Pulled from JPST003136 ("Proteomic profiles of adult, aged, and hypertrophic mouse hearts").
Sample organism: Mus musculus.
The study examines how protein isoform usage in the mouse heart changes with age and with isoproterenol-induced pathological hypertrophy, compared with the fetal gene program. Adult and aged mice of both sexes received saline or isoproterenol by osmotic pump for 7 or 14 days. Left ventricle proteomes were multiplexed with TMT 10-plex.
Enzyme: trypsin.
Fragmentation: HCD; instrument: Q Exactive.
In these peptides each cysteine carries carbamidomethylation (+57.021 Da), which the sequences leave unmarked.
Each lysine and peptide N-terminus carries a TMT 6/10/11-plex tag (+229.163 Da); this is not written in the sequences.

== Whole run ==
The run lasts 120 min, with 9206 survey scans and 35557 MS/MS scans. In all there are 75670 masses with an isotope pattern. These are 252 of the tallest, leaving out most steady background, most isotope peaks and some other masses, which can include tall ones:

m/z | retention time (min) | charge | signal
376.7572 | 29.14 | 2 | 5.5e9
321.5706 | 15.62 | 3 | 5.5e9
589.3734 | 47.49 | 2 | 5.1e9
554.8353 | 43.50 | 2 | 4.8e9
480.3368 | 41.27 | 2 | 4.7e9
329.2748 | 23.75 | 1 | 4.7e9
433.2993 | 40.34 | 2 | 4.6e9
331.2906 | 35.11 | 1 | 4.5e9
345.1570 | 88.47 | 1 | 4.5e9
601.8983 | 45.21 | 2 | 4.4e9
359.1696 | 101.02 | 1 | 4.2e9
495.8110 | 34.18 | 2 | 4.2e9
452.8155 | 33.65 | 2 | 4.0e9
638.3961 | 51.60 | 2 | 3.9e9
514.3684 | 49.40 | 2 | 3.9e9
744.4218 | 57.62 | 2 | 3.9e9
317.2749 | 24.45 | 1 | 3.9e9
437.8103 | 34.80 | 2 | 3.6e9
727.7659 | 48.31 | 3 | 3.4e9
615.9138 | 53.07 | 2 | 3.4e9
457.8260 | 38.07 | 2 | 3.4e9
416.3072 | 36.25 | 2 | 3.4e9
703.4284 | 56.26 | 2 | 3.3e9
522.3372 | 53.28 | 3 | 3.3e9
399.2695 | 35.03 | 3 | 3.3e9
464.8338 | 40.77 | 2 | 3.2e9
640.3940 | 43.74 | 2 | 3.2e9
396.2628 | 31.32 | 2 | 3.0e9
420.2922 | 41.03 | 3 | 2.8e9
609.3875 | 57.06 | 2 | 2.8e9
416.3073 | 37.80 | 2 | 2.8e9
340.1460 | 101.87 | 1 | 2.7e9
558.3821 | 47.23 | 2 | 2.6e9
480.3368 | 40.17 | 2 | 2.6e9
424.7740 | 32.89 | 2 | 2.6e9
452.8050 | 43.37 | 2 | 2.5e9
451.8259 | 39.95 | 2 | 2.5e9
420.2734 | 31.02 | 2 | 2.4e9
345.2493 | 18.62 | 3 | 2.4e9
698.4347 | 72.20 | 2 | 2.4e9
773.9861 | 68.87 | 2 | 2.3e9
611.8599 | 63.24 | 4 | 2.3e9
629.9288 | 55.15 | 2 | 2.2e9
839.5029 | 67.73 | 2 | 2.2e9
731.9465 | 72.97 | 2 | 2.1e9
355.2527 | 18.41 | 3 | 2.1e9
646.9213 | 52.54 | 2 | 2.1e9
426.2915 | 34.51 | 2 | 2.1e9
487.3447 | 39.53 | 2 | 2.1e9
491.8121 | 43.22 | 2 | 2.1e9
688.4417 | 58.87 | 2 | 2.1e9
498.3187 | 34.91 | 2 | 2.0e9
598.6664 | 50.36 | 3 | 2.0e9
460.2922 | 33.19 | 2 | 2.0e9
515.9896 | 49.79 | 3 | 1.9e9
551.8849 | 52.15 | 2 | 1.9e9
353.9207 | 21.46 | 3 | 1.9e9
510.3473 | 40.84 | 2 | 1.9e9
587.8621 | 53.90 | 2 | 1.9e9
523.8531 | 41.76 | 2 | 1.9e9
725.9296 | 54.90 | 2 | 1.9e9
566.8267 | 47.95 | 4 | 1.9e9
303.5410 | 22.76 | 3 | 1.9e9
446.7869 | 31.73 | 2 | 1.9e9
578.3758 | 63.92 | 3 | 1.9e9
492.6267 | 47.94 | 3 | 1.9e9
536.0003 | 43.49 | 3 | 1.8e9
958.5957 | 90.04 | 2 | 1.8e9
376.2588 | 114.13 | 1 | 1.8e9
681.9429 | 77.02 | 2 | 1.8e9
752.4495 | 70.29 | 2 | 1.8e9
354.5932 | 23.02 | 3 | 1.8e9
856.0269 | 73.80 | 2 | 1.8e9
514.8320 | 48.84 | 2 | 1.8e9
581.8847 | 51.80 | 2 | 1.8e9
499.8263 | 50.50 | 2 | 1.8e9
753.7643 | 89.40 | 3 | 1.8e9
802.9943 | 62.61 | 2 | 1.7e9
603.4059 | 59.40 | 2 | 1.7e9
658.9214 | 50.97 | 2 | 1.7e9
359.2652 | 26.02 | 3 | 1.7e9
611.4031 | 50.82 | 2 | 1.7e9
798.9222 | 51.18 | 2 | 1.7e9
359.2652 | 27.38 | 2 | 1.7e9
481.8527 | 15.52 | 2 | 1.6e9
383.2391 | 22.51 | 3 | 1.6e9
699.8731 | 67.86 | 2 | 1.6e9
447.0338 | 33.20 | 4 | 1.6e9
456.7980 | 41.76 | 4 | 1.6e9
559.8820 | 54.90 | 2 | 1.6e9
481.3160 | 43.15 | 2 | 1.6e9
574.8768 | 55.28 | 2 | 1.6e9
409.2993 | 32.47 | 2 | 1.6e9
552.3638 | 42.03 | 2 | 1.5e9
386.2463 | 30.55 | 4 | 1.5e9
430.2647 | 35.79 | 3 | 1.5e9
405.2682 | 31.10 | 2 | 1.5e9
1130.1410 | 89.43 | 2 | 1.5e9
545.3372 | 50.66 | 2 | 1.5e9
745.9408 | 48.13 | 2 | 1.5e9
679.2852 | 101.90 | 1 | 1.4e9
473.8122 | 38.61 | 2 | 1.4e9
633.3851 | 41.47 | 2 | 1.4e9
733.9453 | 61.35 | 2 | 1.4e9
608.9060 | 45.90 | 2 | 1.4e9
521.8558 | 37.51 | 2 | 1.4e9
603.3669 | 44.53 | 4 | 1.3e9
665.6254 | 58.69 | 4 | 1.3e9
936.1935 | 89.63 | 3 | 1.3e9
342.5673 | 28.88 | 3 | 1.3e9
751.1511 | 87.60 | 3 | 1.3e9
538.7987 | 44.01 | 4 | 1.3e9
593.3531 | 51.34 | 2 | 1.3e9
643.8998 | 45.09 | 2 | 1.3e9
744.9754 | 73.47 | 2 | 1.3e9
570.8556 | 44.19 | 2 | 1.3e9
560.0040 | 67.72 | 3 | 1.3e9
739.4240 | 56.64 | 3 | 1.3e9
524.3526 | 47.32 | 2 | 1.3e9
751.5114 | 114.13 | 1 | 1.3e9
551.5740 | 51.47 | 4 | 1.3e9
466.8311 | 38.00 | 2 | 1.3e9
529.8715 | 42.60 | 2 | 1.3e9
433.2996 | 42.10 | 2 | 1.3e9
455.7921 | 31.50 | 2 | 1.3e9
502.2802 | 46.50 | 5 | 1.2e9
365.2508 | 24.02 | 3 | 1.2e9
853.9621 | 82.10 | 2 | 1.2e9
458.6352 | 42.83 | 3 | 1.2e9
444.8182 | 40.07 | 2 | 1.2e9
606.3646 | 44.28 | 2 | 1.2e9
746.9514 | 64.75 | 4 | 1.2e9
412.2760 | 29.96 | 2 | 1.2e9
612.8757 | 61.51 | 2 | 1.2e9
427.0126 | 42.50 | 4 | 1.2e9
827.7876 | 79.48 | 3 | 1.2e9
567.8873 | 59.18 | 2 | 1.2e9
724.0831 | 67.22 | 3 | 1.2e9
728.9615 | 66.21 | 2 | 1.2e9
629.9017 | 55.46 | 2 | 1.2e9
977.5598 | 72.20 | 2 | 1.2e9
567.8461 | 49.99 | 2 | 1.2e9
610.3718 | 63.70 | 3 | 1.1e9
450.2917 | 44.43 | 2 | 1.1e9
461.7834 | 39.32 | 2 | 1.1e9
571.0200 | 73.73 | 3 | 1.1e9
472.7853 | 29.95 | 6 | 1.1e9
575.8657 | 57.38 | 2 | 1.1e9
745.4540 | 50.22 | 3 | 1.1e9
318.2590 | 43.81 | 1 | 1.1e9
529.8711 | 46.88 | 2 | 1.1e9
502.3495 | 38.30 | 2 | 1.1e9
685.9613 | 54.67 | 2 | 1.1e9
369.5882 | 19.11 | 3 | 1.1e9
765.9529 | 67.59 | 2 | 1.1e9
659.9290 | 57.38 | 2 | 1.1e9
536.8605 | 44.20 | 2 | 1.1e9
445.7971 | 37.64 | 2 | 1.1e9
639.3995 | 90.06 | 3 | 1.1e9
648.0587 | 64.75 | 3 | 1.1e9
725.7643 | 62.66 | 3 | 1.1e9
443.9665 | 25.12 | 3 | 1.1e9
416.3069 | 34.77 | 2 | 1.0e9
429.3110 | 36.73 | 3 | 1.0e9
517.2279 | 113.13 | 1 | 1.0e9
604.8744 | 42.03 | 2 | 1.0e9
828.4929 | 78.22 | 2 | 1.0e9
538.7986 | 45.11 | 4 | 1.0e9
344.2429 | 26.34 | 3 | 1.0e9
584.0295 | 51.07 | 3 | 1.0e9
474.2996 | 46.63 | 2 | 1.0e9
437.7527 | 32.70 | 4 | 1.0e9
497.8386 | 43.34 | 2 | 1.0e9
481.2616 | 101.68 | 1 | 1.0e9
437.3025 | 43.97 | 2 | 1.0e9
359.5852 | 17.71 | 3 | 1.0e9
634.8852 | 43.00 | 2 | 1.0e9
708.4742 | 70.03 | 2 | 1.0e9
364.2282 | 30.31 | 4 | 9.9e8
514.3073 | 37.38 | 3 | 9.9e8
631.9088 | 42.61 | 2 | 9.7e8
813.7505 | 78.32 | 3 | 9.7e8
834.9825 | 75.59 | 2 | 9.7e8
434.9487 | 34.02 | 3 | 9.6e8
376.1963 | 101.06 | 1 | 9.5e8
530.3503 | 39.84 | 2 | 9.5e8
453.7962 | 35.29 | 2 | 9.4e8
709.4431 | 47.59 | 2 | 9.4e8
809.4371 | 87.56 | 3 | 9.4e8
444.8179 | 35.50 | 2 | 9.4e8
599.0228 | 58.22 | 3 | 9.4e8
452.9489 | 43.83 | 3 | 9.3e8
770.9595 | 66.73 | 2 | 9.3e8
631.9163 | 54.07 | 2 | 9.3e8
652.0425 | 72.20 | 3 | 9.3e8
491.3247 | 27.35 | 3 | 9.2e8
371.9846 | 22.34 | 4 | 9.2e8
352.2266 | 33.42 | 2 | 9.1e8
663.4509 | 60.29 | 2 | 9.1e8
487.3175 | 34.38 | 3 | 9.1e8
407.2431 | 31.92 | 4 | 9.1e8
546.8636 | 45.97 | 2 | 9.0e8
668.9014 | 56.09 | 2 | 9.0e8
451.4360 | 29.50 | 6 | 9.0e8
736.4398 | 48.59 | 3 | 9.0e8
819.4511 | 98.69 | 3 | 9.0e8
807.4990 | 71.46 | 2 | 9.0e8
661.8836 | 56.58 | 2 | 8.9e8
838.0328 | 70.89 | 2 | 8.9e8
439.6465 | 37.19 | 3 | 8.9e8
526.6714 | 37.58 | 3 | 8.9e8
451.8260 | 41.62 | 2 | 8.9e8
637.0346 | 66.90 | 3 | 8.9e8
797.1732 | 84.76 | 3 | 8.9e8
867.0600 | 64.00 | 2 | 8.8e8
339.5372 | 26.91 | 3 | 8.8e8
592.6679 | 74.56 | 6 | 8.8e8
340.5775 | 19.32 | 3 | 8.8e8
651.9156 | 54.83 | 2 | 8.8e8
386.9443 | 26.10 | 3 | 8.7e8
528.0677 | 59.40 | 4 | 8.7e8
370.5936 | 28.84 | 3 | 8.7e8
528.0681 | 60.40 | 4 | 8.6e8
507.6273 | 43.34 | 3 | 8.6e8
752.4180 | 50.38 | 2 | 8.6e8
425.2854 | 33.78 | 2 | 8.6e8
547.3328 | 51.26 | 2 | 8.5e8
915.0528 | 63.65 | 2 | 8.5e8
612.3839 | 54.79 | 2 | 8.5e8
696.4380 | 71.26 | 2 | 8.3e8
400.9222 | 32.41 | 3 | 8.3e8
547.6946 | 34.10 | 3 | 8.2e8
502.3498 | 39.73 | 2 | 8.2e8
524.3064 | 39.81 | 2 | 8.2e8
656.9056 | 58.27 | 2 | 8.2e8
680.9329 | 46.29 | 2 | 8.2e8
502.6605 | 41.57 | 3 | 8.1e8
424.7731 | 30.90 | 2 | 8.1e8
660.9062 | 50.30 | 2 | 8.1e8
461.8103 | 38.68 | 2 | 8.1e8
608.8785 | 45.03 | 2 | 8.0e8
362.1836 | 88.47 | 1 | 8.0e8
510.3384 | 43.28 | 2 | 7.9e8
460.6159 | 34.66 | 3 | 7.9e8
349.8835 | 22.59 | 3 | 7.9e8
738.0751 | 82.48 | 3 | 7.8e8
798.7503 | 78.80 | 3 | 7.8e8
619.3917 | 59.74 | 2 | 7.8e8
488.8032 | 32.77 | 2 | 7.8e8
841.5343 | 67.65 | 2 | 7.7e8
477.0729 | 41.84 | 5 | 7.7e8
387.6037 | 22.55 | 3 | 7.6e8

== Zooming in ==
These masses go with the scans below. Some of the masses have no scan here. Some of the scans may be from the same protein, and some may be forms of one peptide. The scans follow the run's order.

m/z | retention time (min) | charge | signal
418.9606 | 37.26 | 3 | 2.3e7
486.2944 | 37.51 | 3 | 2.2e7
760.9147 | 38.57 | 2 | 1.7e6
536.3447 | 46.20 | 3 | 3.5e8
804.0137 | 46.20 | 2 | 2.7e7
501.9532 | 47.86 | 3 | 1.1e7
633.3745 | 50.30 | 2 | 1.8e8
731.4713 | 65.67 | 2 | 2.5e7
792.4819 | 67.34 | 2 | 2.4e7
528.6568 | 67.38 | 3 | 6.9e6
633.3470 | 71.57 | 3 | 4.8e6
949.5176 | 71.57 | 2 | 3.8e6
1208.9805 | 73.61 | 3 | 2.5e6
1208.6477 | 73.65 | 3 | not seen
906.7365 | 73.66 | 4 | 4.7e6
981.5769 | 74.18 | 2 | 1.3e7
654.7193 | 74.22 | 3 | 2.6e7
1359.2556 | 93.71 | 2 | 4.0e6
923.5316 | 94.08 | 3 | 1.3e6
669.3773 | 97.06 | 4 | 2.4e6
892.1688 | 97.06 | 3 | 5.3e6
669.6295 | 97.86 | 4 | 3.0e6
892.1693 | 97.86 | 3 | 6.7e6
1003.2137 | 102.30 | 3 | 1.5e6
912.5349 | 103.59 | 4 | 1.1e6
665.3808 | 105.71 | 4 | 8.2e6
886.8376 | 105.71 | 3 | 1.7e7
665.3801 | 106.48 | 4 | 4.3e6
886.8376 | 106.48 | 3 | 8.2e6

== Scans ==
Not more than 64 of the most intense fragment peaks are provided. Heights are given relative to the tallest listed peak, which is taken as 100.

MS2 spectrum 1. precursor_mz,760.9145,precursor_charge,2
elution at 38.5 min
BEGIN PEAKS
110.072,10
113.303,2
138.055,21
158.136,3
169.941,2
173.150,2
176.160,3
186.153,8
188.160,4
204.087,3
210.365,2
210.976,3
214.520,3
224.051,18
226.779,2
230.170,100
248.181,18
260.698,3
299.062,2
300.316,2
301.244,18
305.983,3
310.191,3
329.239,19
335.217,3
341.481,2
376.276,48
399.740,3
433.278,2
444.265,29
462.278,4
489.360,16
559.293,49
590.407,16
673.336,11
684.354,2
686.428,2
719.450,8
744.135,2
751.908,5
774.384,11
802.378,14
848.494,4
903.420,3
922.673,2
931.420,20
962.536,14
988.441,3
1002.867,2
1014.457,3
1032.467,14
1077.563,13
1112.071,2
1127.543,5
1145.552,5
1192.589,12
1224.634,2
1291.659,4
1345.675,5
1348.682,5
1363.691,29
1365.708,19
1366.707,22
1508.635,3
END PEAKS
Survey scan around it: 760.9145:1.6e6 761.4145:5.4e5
Putative peptide: VDDNEETIK (prob. 0.99)
Fragment annotation:
376.28 y1
489.36 y2
590.41 y3
719.45 y4
848.49 y5
962.54 y6
1077.56 y7
1192.59 y8
329.24 b1
444.27 b2
559.29 b3
673.34 b4
802.38 b5
931.42 b6
1032.47 b7
1145.55 b8
1014.46 b7-H2O
1127.54 b8-H2O
301.24 a1
774.38 a5
903.42 a6
751.91 precursor-H2O++
230.17 intact tag

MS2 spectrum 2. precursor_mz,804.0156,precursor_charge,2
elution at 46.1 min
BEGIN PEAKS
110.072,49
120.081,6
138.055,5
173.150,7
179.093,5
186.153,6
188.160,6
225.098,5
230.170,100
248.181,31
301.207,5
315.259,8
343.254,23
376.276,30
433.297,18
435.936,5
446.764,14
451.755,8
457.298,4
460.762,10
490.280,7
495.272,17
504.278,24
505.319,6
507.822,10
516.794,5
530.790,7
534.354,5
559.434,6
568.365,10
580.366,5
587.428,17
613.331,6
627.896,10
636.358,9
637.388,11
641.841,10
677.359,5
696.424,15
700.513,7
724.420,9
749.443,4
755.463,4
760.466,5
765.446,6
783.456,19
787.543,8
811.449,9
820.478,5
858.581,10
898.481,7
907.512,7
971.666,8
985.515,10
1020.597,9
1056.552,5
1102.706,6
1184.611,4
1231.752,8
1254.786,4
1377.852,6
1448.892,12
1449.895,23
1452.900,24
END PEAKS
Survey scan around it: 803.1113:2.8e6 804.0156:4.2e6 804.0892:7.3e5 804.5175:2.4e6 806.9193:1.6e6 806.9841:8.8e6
Putative peptide: KLSAIMEK (prob. 0.99)
Fragment annotation:
376.28 y1
505.32 y2
636.36 y3
749.44 y4
820.48 y5
907.51 y6
1020.60 y7
587.43 b1
700.51 b2
787.54 b3
858.58 b4
971.67 b5
1102.71 b6
1231.75 b7
559.43 a1
230.17 intact tag

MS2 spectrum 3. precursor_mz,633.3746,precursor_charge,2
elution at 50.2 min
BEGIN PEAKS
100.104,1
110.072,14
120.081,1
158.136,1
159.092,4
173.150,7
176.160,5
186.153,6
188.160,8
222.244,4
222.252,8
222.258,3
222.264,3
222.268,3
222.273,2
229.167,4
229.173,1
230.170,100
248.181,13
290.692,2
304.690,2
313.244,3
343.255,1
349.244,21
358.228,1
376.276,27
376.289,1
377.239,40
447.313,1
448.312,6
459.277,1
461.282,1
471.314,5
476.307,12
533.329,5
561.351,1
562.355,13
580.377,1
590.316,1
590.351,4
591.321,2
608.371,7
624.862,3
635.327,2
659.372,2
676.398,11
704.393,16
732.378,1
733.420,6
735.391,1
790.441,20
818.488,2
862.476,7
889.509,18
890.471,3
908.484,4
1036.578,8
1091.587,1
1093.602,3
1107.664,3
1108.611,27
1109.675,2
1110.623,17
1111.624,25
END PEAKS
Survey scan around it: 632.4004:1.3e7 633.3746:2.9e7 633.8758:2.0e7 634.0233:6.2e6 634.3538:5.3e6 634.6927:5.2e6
Putative peptide: FVGGNWK (prob. 0.99)
Fragment annotation:
376.28 y1
562.36 y2
676.40 y3
733.42 y4
790.44 y5
889.51 y6
377.24 b1
476.31 b2
533.33 b3
590.35 b4
704.39 b5
890.47 b6
659.37 y3-NH3
349.24 a1
448.31 a2
862.48 a6
624.86 precursor-NH3++
120.08 immonium F
159.09 immonium W
230.17 intact tag

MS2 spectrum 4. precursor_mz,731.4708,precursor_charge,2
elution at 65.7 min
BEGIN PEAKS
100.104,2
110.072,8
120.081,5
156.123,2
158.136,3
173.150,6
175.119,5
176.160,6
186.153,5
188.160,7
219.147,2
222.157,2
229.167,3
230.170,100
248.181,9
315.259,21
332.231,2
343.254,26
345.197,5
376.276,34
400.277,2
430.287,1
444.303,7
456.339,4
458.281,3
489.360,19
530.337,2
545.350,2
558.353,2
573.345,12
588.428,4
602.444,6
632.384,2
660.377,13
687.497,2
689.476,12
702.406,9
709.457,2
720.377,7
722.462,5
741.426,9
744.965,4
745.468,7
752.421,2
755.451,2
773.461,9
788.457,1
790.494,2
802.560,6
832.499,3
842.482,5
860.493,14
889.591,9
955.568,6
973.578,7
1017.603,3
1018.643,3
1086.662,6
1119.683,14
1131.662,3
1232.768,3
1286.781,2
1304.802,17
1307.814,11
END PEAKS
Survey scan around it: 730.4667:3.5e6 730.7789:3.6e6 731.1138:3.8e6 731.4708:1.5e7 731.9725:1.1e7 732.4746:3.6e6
Putative peptide: ITESLSLLK (prob. 0.98)
Fragment annotation:
376.28 y1
489.36 y2
602.44 y3
689.48 y4
802.56 y5
889.59 y6
1018.64 y7
1119.68 y8
343.25 b1
444.30 b2
573.35 b3
660.38 b4
773.46 b5
860.49 b6
973.58 b7
1086.66 b8
755.45 b5-H2O
842.48 b6-H2O
955.57 b7-H2O
315.26 a1
545.35 a3
632.38 a4
745.47 a5
832.50 a6
722.46 precursor-H2O++
230.17 intact tag

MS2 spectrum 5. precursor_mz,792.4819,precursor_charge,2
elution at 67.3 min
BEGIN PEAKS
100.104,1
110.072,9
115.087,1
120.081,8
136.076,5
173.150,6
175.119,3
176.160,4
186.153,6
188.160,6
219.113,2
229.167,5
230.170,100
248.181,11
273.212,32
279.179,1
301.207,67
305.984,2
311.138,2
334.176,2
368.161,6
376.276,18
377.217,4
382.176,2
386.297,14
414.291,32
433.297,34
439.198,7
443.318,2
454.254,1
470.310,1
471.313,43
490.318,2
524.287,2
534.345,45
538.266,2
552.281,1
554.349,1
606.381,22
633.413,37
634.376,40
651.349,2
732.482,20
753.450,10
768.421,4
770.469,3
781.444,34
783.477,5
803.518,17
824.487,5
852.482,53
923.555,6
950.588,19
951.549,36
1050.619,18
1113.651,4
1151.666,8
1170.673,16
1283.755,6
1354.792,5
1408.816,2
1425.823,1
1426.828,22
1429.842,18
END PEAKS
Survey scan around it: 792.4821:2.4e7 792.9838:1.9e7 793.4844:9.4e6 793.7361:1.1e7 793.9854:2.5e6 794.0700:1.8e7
Putative peptide: ALGYFAVVTGK (prob. 0.99)
Fragment annotation:
376.28 y1
433.30 y2
534.35 y3
633.41 y4
732.48 y5
803.52 y6
950.59 y7
1113.65 y8
1170.67 y9
1283.76 y10
301.21 b1
414.29 b2
471.31 b3
634.38 b4
781.44 b5
852.48 b6
951.55 b7
1050.62 b8
1151.67 b9
273.21 a1
386.30 a2
443.32 a3
606.38 a4
753.45 a5
824.49 a6
923.56 a7
783.48 precursor-H2O++
219.11 internal FA
311.14 internal YF
334.18 internal LGY
368.16 internal GYF
382.18 internal YFA
439.20 internal GYFA
120.08 immonium F
136.08 immonium Y
230.17 intact tag

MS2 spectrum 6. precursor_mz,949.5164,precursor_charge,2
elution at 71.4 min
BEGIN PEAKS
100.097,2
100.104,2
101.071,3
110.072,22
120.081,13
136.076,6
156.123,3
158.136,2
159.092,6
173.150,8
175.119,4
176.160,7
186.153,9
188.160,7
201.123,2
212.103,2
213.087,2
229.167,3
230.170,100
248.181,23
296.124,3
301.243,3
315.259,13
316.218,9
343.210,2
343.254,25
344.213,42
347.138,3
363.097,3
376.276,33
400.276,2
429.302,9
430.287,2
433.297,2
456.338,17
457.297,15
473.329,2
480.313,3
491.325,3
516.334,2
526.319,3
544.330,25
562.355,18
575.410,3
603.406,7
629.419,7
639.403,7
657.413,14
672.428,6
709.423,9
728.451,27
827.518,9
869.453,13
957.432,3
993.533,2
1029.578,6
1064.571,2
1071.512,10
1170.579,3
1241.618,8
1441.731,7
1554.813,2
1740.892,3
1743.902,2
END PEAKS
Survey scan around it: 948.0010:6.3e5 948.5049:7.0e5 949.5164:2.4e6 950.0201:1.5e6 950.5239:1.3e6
Putative peptide: NLSLAVSDCFWK (prob. 0.99)
Fragment annotation:
376.28 y1
562.36 y2
709.42 y3
869.45 y4
1071.51 y6
1170.58 y7
1241.62 y8
1441.73 y10
1554.81 y11
344.21 b1
457.30 b2
544.33 b3
657.41 b4
728.45 b5
827.52 b6
1029.58 b8
526.32 b3-H2O
639.40 b4-H2O
316.22 a1
429.30 a2
516.33 a3
629.42 a4
201.12 internal LS
363.10 internal SDC
120.08 immonium F
159.09 immonium W
230.17 intact tag

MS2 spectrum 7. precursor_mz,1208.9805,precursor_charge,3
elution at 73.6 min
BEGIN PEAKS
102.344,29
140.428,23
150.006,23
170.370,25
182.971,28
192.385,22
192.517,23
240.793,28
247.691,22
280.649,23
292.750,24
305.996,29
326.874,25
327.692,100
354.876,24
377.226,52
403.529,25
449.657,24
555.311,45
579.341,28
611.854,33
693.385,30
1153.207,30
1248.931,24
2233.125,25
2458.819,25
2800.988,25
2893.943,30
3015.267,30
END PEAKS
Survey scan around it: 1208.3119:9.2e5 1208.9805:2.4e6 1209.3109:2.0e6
Putative peptide: VSTHVIENIYLPAAQTMNSGTFNTTVDIK isolated at M+2 (prob. 0.55)
Fragment annotation:
327.69 b4++
377.23 b5++
555.31 b8++
611.85 b9++
693.39 b10++

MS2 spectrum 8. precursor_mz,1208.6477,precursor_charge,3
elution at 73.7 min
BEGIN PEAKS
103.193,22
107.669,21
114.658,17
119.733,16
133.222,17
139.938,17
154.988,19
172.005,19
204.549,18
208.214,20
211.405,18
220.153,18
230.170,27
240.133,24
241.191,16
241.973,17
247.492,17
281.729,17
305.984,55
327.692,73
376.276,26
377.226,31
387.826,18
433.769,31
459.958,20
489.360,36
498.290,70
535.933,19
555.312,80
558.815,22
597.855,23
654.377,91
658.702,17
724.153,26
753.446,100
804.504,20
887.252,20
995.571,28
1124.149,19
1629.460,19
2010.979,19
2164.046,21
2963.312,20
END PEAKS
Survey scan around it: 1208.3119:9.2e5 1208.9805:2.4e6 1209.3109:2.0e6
Putative peptide: VSTHVIENIYLPAAQTMNSGTFNTTVDIK isolated at M+1 (prob. 0.85)
Fragment annotation:
376.28 y1
489.36 y2
804.50 y5
654.38 b4
327.69 b4++
753.45 b5
377.23 b5++
433.77 b6++
995.57 b7
498.29 b7++
555.31 b8++
240.13 internal PAA
230.17 intact tag

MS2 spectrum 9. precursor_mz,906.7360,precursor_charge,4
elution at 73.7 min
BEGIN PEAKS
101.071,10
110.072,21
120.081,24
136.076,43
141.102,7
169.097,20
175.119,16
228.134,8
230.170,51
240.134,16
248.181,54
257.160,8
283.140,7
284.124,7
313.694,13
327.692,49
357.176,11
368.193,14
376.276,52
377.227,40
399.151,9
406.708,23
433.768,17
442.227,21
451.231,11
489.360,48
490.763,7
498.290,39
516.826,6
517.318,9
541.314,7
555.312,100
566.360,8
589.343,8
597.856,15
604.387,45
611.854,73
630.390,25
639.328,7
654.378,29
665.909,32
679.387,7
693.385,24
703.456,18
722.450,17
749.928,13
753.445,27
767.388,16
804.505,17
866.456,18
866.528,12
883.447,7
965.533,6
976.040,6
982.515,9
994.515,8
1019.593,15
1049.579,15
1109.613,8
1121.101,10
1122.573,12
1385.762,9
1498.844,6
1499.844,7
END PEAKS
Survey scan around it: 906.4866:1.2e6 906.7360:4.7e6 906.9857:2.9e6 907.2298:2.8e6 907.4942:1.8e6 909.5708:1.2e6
Putative peptide: VSTHVIENIYLPAAQTMNSGTFNTTVDIK isolated at M+1 (prob. 0.90); else VSTHVIENIYLPAAQTMN[Deamidated]SGTFNTTVDIK (prob. 0.05)
Deamidation and a 13C precursor both add about 1 Da.
Fragment annotation, taking the likeliest candidate:
376.28 y1
489.36 y2
604.39 y3
703.46 y4
804.51 y5
1019.59 y7
517.32 b3
654.38 b4
327.69 b4++
753.45 b5
377.23 b5++
866.53 b6
433.77 b6++
498.29 b7++
1109.61 b8
555.31 b8++
611.85 b9++
1385.76 b10
693.39 b10++
1498.84 b11
749.93 b11++
141.10 internal PA-CO
169.10 internal PA
228.13 internal NI
240.13 internal PAA
357.18 internal IEN
368.19 internal PAAQ
101.07 immonium Q
110.07 immonium H
120.08 immonium F
136.08 immonium Y
230.17 intact tag
1499.84 b11 iso1

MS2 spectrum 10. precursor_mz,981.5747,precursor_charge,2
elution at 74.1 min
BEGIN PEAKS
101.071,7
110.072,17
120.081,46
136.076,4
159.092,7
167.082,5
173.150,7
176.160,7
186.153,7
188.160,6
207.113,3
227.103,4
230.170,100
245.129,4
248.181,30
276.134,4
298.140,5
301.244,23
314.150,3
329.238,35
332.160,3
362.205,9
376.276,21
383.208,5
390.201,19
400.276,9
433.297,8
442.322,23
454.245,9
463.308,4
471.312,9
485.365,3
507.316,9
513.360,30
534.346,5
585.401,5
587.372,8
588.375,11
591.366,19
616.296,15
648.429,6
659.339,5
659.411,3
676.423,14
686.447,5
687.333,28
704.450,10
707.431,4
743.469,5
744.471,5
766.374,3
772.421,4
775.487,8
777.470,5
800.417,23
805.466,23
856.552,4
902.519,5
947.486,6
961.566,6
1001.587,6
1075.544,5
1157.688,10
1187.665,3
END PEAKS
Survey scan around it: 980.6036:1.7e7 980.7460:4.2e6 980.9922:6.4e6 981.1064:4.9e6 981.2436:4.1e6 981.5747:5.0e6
Putative peptide: VLAYEPVWAIGTGK (prob. 0.99)
Fragment annotation:
376.28 y1
433.30 y2
534.35 y3
591.37 y4
704.45 y5
775.49 y6
961.57 y7
1157.69 y9
329.24 b1
442.32 b2
513.36 b3
676.42 b4
805.47 b5
902.52 b6
1001.59 b7
1187.67 b8
301.24 a1
485.37 a3
648.43 a4
777.47 a5
383.21 internal PVW
454.25 internal PVWA
136.08 immonium Y
159.09 immonium W
230.17 intact tag

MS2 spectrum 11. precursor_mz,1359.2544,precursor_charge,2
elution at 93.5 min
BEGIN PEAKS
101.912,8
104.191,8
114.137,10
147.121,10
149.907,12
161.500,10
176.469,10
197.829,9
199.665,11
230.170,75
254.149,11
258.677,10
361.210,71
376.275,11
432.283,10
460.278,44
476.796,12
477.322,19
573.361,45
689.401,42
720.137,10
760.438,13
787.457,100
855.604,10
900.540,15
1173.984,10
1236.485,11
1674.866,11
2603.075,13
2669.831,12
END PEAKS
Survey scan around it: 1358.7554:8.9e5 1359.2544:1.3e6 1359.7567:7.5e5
Putative peptide: MVLVDLPGVINTVTSGMAPDTK isolated at M+1 (prob. 0.80); else MVLVDLPGVIN[Deamidated]TVTSGMAPDTK (prob. 0.10)
Deamidation and a 13C precursor both add about 1 Da.
Fragment annotation, taking the likeliest candidate:
376.28 y1
477.32 y2
689.40 y4
760.44 y5
361.21 b1
460.28 b2
573.36 b3
787.46 b5
900.54 b6
432.28 a2
254.15 internal PGV
230.17 intact tag

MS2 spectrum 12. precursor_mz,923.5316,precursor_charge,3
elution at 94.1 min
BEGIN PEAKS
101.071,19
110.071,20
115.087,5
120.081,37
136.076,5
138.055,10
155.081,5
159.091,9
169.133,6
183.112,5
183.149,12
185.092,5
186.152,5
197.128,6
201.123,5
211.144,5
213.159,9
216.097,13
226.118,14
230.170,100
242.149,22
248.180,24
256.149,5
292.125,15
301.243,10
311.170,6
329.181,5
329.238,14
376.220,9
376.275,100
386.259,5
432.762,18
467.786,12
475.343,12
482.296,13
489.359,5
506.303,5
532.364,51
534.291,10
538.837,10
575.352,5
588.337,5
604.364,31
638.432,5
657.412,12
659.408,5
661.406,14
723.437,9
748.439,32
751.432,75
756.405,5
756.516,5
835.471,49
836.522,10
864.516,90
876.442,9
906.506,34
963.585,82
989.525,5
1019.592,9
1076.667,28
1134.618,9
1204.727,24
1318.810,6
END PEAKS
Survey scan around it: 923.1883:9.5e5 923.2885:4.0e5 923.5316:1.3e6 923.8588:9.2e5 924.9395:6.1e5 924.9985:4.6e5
Putative peptide: VFQFLVLQLNTTDLASSEGVK isolated at M+1 (prob. 0.95)
Fragment annotation:
376.28 y1
475.34 y2
532.36 y3
661.41 y4
748.44 y5
835.47 y6
906.51 y7
1019.59 y8
1134.62 y9
329.24 b1
604.36 b3
751.43 b4
864.52 b5
963.59 b6
1076.67 b7
1204.73 b8
301.24 a1
723.44 a4
836.52 a5
213.16 internal LV
216.10 internal NT
242.15 internal LQ
311.17 internal LNT-H2O
329.18 internal LNT
101.07 immonium Q
120.08 immonium F
230.17 intact tag

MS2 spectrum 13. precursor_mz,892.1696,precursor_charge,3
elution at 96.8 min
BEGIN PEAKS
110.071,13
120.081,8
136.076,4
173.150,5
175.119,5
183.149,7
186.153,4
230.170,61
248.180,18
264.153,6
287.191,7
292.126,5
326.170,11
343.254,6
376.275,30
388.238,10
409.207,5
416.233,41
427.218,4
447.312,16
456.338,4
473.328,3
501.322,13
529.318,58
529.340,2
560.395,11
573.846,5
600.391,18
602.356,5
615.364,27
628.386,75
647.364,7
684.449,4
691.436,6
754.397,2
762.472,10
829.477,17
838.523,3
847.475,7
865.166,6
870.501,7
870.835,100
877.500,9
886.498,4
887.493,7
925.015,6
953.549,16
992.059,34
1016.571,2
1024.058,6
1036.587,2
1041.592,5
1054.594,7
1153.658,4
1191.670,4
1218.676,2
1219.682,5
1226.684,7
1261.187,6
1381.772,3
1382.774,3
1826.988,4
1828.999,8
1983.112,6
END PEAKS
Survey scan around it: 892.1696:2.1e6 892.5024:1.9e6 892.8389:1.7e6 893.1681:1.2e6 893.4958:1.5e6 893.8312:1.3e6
Putative peptide: GELVPLDTVLDM[Oxidation]LRDAMLAK (prob. 0.99)
Fragment annotation:
376.28 y1
447.31 y2
560.40 y3
691.44 y4
762.47 y5
877.50 y6
573.85 y8++
647.36 y9++
1024.06 y16++
287.19 b1
416.23 b2
529.32 b3
628.39 b4
838.52 b6
953.55 b7
1054.59 b8
1153.66 b9
1381.77 b11
1016.57 y7-NH3
615.36 y9-CH4SO++
1983.11 y16-CH4SO
992.06 y16-CH4SO++
1036.59 b8-H2O
388.24 a2
501.32 a3
600.39 a4
870.84 precursor-CH4SO+++
886.50 precursor-NH3+++
326.17 internal PLD
427.22 internal PLDT
230.17 intact tag
1382.77 b11 iso1

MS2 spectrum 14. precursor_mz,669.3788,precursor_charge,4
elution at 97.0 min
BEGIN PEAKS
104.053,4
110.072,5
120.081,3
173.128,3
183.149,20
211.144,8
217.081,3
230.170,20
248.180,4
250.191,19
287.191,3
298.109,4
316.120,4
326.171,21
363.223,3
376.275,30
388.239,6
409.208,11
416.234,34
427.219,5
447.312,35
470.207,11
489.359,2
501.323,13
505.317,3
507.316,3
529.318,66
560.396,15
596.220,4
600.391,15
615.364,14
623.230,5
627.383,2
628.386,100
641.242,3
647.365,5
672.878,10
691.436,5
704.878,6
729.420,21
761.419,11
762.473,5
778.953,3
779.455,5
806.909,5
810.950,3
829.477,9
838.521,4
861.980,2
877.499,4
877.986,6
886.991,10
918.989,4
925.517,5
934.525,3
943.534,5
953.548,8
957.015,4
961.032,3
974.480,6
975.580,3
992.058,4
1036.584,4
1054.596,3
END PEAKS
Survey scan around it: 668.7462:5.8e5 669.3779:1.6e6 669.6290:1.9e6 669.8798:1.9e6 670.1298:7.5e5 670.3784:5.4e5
Same neutral mass as scan 13, at another charge and at about the same time. The peaks in common include that scan's b8, y1, y2, y3, y4, y5, y6 and y9++.
Putative peptide: GELVPLDTVLDM[Oxidation]LRDAMLAK (prob. 0.99)
Fragment annotation:
376.28 y1
447.31 y2
560.40 y3
691.44 y4
762.47 y5
877.50 y6
647.37 y9++
704.88 y10++
761.42 y11++
810.95 y12++
918.99 y14++
287.19 b1
416.23 b2
529.32 b3
628.39 b4
838.52 b6
953.55 b7
1054.60 b8
957.02 b15++
615.36 y9-CH4SO++
672.88 y10-CH4SO++
729.42 y11-CH4SO++
778.95 y12-CH4SO++
886.99 y14-CH4SO++
1036.58 b8-H2O
388.24 a2
501.32 a3
600.39 a4
183.15 internal PL-CO
211.14 internal PL
217.08 internal DT
326.17 internal PLD
427.22 internal PLDT
104.05 immonium M
230.17 intact tag
779.46 y12-CH4SO++ iso1

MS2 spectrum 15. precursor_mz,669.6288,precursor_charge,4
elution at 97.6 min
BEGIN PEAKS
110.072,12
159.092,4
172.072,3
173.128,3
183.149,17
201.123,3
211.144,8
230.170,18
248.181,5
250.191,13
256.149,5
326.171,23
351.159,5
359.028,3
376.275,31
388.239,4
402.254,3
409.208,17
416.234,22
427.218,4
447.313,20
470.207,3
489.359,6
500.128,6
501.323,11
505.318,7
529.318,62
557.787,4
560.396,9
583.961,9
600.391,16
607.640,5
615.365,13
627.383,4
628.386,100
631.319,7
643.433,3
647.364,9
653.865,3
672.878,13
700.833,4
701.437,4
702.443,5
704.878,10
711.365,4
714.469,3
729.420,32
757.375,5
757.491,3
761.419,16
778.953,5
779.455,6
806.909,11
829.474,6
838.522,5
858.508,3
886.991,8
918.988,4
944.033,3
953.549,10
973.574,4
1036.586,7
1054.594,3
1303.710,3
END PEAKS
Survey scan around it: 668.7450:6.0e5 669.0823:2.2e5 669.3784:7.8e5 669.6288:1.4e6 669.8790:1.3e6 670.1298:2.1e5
Putative peptide: GELVPLDTVLDMLRDAM[Oxidation]LAK isolated at M+1 (prob. 0.50); else GELVPLDTVLDM[Oxidation]LRDAMLAK isolated at M+1 (prob. 0.50)
Too few site-determining ions to place the modification firmly.
Fragment annotation, taking the likeliest candidate:
376.28 y1
447.31 y2
560.40 y3
647.36 y9++
704.88 y10++
761.42 y11++
918.99 y14++
416.23 b2
529.32 b3
628.39 b4
838.52 b6
953.55 b7
1054.59 b8
643.43 y4-CH4SO
714.47 y5-CH4SO
615.37 y9-CH4SO++
672.88 y10-CH4SO++
729.42 y11-CH4SO++
886.99 y14-CH4SO++
1036.59 b8-H2O
501.32 a3
600.39 a4
173.13 internal TV-CO
183.15 internal PL-CO
201.12 internal TV
211.14 internal PL
326.17 internal PLD
427.22 internal PLDT
230.17 intact tag

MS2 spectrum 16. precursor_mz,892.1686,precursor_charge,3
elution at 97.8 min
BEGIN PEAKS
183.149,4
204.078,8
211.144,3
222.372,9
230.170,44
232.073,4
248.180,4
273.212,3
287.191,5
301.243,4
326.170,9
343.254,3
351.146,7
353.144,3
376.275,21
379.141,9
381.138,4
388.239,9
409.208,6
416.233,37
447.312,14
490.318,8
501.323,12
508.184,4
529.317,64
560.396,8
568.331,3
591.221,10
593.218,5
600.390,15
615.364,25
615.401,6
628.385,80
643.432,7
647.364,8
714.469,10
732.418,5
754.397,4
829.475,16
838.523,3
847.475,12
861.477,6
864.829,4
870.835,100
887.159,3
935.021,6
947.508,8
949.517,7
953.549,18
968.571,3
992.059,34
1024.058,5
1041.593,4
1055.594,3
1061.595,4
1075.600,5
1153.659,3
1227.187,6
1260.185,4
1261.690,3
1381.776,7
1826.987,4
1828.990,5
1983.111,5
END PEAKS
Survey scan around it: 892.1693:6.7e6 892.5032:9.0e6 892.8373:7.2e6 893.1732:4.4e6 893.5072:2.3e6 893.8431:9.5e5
Same neutral mass as scan 14, in a different charge state. A modification may sit on another residue here, which would move the fragments between the two sites. The peaks in common include scan 14's b3, b4, b6, b7, y1, y2, y3 and y9++.
Putative peptide: GELVPLDTVLDMLRDAM[Oxidation]LAK (prob. 0.55); else GELVPLDTVLDM[Oxidation]LRDAMLAK (prob. 0.40)
Too few site-determining ions to place the modification firmly.
Fragment annotation, taking the likeliest candidate:
376.28 y1
447.31 y2
560.40 y3
647.36 y9++
861.48 y13++
1024.06 y16++
287.19 b1
416.23 b2
529.32 b3
628.39 b4
838.52 b6
953.55 b7
1153.66 b9
1381.78 b11
643.43 y4-CH4SO
714.47 y5-CH4SO
615.36 y9-CH4SO++
829.48 y13-CH4SO++
1983.11 y16-CH4SO
992.06 y16-CH4SO++
388.24 a2
501.32 a3
600.39 a4
870.84 precursor-CH4SO+++
326.17 internal PLD
230.17 intact tag

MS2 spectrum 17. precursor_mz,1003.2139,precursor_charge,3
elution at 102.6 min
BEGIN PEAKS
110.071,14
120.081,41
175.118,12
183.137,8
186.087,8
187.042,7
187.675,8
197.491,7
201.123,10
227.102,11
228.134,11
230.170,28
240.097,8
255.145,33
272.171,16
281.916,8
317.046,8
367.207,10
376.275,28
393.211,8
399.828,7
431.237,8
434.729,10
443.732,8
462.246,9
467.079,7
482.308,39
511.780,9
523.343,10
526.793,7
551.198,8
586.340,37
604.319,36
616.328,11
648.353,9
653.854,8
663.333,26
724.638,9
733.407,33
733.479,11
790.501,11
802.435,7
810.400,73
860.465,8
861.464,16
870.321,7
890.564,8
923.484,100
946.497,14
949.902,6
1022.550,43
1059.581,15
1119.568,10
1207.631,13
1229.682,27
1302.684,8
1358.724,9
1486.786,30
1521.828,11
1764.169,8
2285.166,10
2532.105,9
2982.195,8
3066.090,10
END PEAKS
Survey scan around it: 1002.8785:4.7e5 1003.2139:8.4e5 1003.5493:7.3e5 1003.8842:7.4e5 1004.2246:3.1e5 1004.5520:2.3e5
Putative peptide: QDIFQEQLAAIPEFMNLGPLFK (prob. 0.90)
Fragment annotation:
376.28 y1
523.34 y2
733.48 y4
790.50 y5
1521.83 y11
586.34 b3
733.41 b4
861.46 b5
1302.68 b9
120.08 immonium F
230.17 intact tag
Likely also present: GMGSTFIVQGVTLGAEGIISEFTPLPR [z=3] - y1 175.12, y2 272.17, y4 482.31, b5 663.33, b6 810.40, b7 923.48, y8 946.50, b8 1022.55, y9 1059.58, b10 1207.63, y11 1229.68, y12 1358.72, y14 1486.79

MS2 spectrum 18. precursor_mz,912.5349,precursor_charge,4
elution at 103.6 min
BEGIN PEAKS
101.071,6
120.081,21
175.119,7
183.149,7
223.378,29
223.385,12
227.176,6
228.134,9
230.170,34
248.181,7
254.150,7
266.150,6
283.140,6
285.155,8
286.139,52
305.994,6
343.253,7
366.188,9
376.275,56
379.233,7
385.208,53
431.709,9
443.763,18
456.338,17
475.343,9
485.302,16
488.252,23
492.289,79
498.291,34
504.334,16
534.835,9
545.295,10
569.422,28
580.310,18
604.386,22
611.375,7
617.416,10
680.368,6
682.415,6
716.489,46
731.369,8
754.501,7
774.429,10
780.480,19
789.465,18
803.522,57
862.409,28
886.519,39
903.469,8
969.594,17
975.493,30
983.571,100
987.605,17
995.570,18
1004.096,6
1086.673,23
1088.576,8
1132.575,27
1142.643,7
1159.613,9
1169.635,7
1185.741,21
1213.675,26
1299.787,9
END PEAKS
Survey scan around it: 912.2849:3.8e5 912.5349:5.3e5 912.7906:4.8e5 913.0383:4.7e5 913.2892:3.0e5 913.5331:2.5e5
Putative peptide: LLLFSPSVVNLGTPLSVGVQLLDAPPGQEVK isolated at M+1 (prob. 0.80); else LLLFSPSVVNLGTPLSVGVQ[Deamidated]LLDAPPGQEVK (prob. 0.15)
Deamidation and a 13C precursor both add about 1 Da.
Fragment annotation, taking the likeliest candidate:
376.28 y1
475.34 y2
604.39 y3
789.47 y5
886.52 y6
443.76 y6++
983.57 y7
492.29 y7++
1169.64 y9
343.25 b1
456.34 b2
569.42 b3
716.49 b4
803.52 b5
987.61 b7
1086.67 b8
1185.74 b9
1299.79 b10
969.59 b7-H2O
227.18 internal LL
228.13 internal NL
266.15 internal APP
283.14 internal PGQ
285.16 internal NLG
101.07 immonium Q
120.08 immonium F
230.17 intact tag

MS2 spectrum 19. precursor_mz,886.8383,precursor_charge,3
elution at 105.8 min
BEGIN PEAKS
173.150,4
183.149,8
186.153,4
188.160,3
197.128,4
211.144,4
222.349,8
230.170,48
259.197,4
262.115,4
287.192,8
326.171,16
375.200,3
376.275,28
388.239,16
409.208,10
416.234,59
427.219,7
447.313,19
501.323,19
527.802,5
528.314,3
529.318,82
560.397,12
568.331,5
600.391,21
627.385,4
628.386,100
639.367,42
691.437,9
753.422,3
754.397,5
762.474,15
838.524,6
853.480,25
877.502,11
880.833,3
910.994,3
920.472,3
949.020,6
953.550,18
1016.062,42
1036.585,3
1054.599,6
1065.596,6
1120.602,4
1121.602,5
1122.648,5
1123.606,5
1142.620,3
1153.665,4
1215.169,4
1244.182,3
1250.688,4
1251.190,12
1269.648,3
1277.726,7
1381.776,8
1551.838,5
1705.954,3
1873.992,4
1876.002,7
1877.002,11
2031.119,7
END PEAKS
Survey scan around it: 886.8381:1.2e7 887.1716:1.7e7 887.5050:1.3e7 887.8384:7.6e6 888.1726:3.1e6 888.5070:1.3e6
Compared with scan 14, the neutral mass is about 15.99 Da lighter. The peaks in common include that scan's b7, b8, y1, y2, y3, y4, y5 and y6. Shifted by that mass, divided by the ion's charge: that scan's b15++ to 949.02, y9++ to 639.37, y11++ to 753.42, y14++ to 910.99.
Putative peptide: GELVPLDTVLDMLRDAMLAK (prob. 0.99)
Fragment annotation:
376.28 y1
447.31 y2
560.40 y3
691.44 y4
762.47 y5
877.50 y6
1277.73 y9
639.37 y9++
753.42 y11++
1705.95 y13
853.48 y13++
910.99 y14++
2031.12 y16
1016.06 y16++
1065.60 y17++
287.19 b1
416.23 b2
529.32 b3
628.39 b4
838.52 b6
953.55 b7
1054.60 b8
1153.67 b9
1381.78 b11
949.02 b15++
1036.59 b8-H2O
259.20 a1
388.24 a2
501.32 a3
600.39 a4
880.83 precursor-H2O+++
183.15 internal PL-CO
197.13 internal VP
211.14 internal PL
326.17 internal PLD
427.22 internal PLDT
230.17 intact tag

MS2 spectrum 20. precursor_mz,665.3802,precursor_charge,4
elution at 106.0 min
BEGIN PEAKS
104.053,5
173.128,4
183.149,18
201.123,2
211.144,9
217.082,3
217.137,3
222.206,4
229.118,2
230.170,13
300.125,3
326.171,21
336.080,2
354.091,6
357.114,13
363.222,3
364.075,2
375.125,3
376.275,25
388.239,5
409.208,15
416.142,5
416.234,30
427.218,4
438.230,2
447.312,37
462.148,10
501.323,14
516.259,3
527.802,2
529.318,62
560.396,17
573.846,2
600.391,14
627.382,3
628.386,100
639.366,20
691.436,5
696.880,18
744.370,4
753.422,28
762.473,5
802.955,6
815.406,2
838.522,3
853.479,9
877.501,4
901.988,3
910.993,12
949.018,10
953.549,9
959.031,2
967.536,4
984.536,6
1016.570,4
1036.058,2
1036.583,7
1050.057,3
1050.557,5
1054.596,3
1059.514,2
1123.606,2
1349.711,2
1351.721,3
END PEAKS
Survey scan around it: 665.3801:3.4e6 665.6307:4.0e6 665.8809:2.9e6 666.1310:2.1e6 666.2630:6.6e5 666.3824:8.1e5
Same neutral mass as scan 19, at another charge and at about the same time. The peaks in common include scan 19's y3, y4, y5, y6, y9++, y11++, y13++ and y14++.
Putative peptide: GELVPLDTVLDMLRDAMLAK (prob. 0.99)
Fragment annotation:
376.28 y1
447.31 y2
560.40 y3
691.44 y4
762.47 y5
877.50 y6
573.85 y8++
639.37 y9++
696.88 y10++
753.42 y11++
802.96 y12++
853.48 y13++
910.99 y14++
967.54 y15++
416.23 b2
529.32 b3
628.39 b4
838.52 b6
953.55 b7
1054.60 b8
949.02 b15++
984.54 b16++
1050.06 b17++
1016.57 y7-NH3
901.99 y14-H2O++
1036.58 b8-H2O
388.24 a2
501.32 a3
600.39 a4
173.13 internal TV-CO
183.15 internal PL-CO
201.12 internal TV
211.14 internal PL
217.08 internal DT
229.12 internal LD
326.17 internal PLD
427.22 internal PLDT
516.26 internal DMLR
104.05 immonium M
230.17 intact tag
1050.56 b17++ iso1

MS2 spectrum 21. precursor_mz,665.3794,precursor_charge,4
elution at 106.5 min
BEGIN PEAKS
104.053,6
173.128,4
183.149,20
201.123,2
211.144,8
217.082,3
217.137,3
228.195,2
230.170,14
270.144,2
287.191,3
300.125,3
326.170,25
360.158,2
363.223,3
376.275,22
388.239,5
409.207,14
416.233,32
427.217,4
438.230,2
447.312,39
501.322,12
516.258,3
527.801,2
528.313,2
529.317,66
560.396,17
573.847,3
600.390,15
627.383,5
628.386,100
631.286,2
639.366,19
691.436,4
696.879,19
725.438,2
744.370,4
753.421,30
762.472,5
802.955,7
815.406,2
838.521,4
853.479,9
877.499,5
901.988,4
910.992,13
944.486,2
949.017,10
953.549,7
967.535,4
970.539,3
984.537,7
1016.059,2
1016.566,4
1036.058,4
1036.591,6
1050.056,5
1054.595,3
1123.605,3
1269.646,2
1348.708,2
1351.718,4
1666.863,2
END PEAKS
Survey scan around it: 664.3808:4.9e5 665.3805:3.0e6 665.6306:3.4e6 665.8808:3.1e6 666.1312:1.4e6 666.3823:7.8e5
The same precursor as scan 20. Shared peaks include scan 20's y8++, y9++, y10++, y11++, y12++, y13++, y14++ and y15++.
Putative peptide: GELVPLDTVLDMLRDAMLAK (prob. 0.99)
Fragment annotation:
376.28 y1
447.31 y2
560.40 y3
691.44 y4
762.47 y5
877.50 y6
573.85 y8++
639.37 y9++
696.88 y10++
753.42 y11++
802.96 y12++
853.48 y13++
910.99 y14++
967.54 y15++
1016.06 y16++
287.19 b1
416.23 b2
529.32 b3
628.39 b4
725.44 b5
838.52 b6
953.55 b7
1054.60 b8
949.02 b15++
984.54 b16++
1050.06 b17++
1016.57 y7-NH3
901.99 y14-H2O++
1036.59 b8-H2O
388.24 a2
501.32 a3
600.39 a4
173.13 internal TV-CO
183.15 internal PL-CO
201.12 internal TV
211.14 internal PL
217.08 internal DT
326.17 internal PLD
360.16 internal LDM
427.22 internal PLDT
516.26 internal DMLR
104.05 immonium M
230.17 intact tag

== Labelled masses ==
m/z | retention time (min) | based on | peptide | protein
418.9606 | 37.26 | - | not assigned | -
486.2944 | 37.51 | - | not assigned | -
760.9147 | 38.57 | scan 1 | VDDNEETIK | Ak1
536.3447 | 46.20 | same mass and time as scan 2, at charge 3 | KLSAIMEK | Ak1
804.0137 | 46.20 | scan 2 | KLSAIMEK | Ak1
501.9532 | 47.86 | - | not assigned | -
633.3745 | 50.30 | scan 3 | FVGGNWK | Tpi1
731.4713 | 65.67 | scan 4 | ITESLSLLK | Opa1 (or a close relative)
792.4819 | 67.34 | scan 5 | ALGYFAVVTGK | Opa1
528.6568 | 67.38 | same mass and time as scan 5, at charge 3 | ALGYFAVVTGK | Opa1
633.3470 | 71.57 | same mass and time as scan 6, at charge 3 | NLSLAVSDCFWK | Opa1
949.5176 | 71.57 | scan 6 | NLSLAVSDCFWK | Opa1
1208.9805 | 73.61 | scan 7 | VSTHVIENIYLPAAQTMNSGTFNTTVDIK isolated at M+2 (uncertain) | Opa1, if the peptide is right
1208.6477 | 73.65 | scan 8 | VSTHVIENIYLPAAQTMNSGTFNTTVDIK isolated at M+1 | Opa1
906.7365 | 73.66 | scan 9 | VSTHVIENIYLPAAQTMNSGTFNTTVDIK isolated at M+1 | Opa1
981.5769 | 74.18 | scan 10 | VLAYEPVWAIGTGK | Tpi1
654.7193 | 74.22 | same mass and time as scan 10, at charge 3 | VLAYEPVWAIGTGK | Tpi1
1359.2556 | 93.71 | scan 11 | MVLVDLPGVINTVTSGMAPDTK isolated at M+1 (uncertain) | Opa1
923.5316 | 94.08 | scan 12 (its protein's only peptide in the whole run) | VFQFLVLQLNTTDLASSEGVK isolated at M+1 | Mrpl37 (rests on one peptide)
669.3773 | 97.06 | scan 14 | GELVPLDTVLDM[Oxidation]LRDAMLAK | Ak1
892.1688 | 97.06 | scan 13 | GELVPLDTVLDM[Oxidation]LRDAMLAK | Ak1
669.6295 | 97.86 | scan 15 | GELVPLDTVLDMLRDAM[Oxidation]LAK isolated at M+1 (site uncertain) | Ak1
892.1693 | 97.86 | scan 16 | GELVPLDTVLDMLRDAM[Oxidation]LAK (site uncertain) | Ak1
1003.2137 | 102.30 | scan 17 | QDIFQEQLAAIPEFMNLGPLFK | Copg2
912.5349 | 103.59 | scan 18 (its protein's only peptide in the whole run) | LLLFSPSVVNLGTPLSVGVQLLDAPPGQEVK isolated at M+1 (uncertain) | C4a (or a close relative) (rests on one peptide)
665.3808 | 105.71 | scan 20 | GELVPLDTVLDMLRDAMLAK | Ak1
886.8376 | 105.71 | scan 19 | GELVPLDTVLDMLRDAMLAK | Ak1
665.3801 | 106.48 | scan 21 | GELVPLDTVLDMLRDAMLAK | Ak1
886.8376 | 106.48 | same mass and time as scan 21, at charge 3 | GELVPLDTVLDMLRDAMLAK | Ak1

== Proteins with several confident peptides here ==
- Scans 1, 2, 13, 14, 15, 16, 19, 20 and 21: 3 peptides of Adenylate kinase isoenzyme 1 (Ak1, Q9R0Y5). These scans cover residues 56-83 and 139-147 of its 194 residues.
- Scans 3 and 10: 2 peptides of Triosephosphate isomerase (Tpi1, P17751). These scans cover residues 8-14 and 162-175 of its 249 residues.
- Scans 4, 5, 6, 8, 9 and 11: 5 peptides of Dynamin-like GTPase OPA1, mitochondrial (Opa1, P58281). These scans cover residues 172-180, 394-415, 495-505, 543-554 and 628-656 of its 960 residues. 1 of the peptides could also come from a close relative. Scan 7 may belong here too.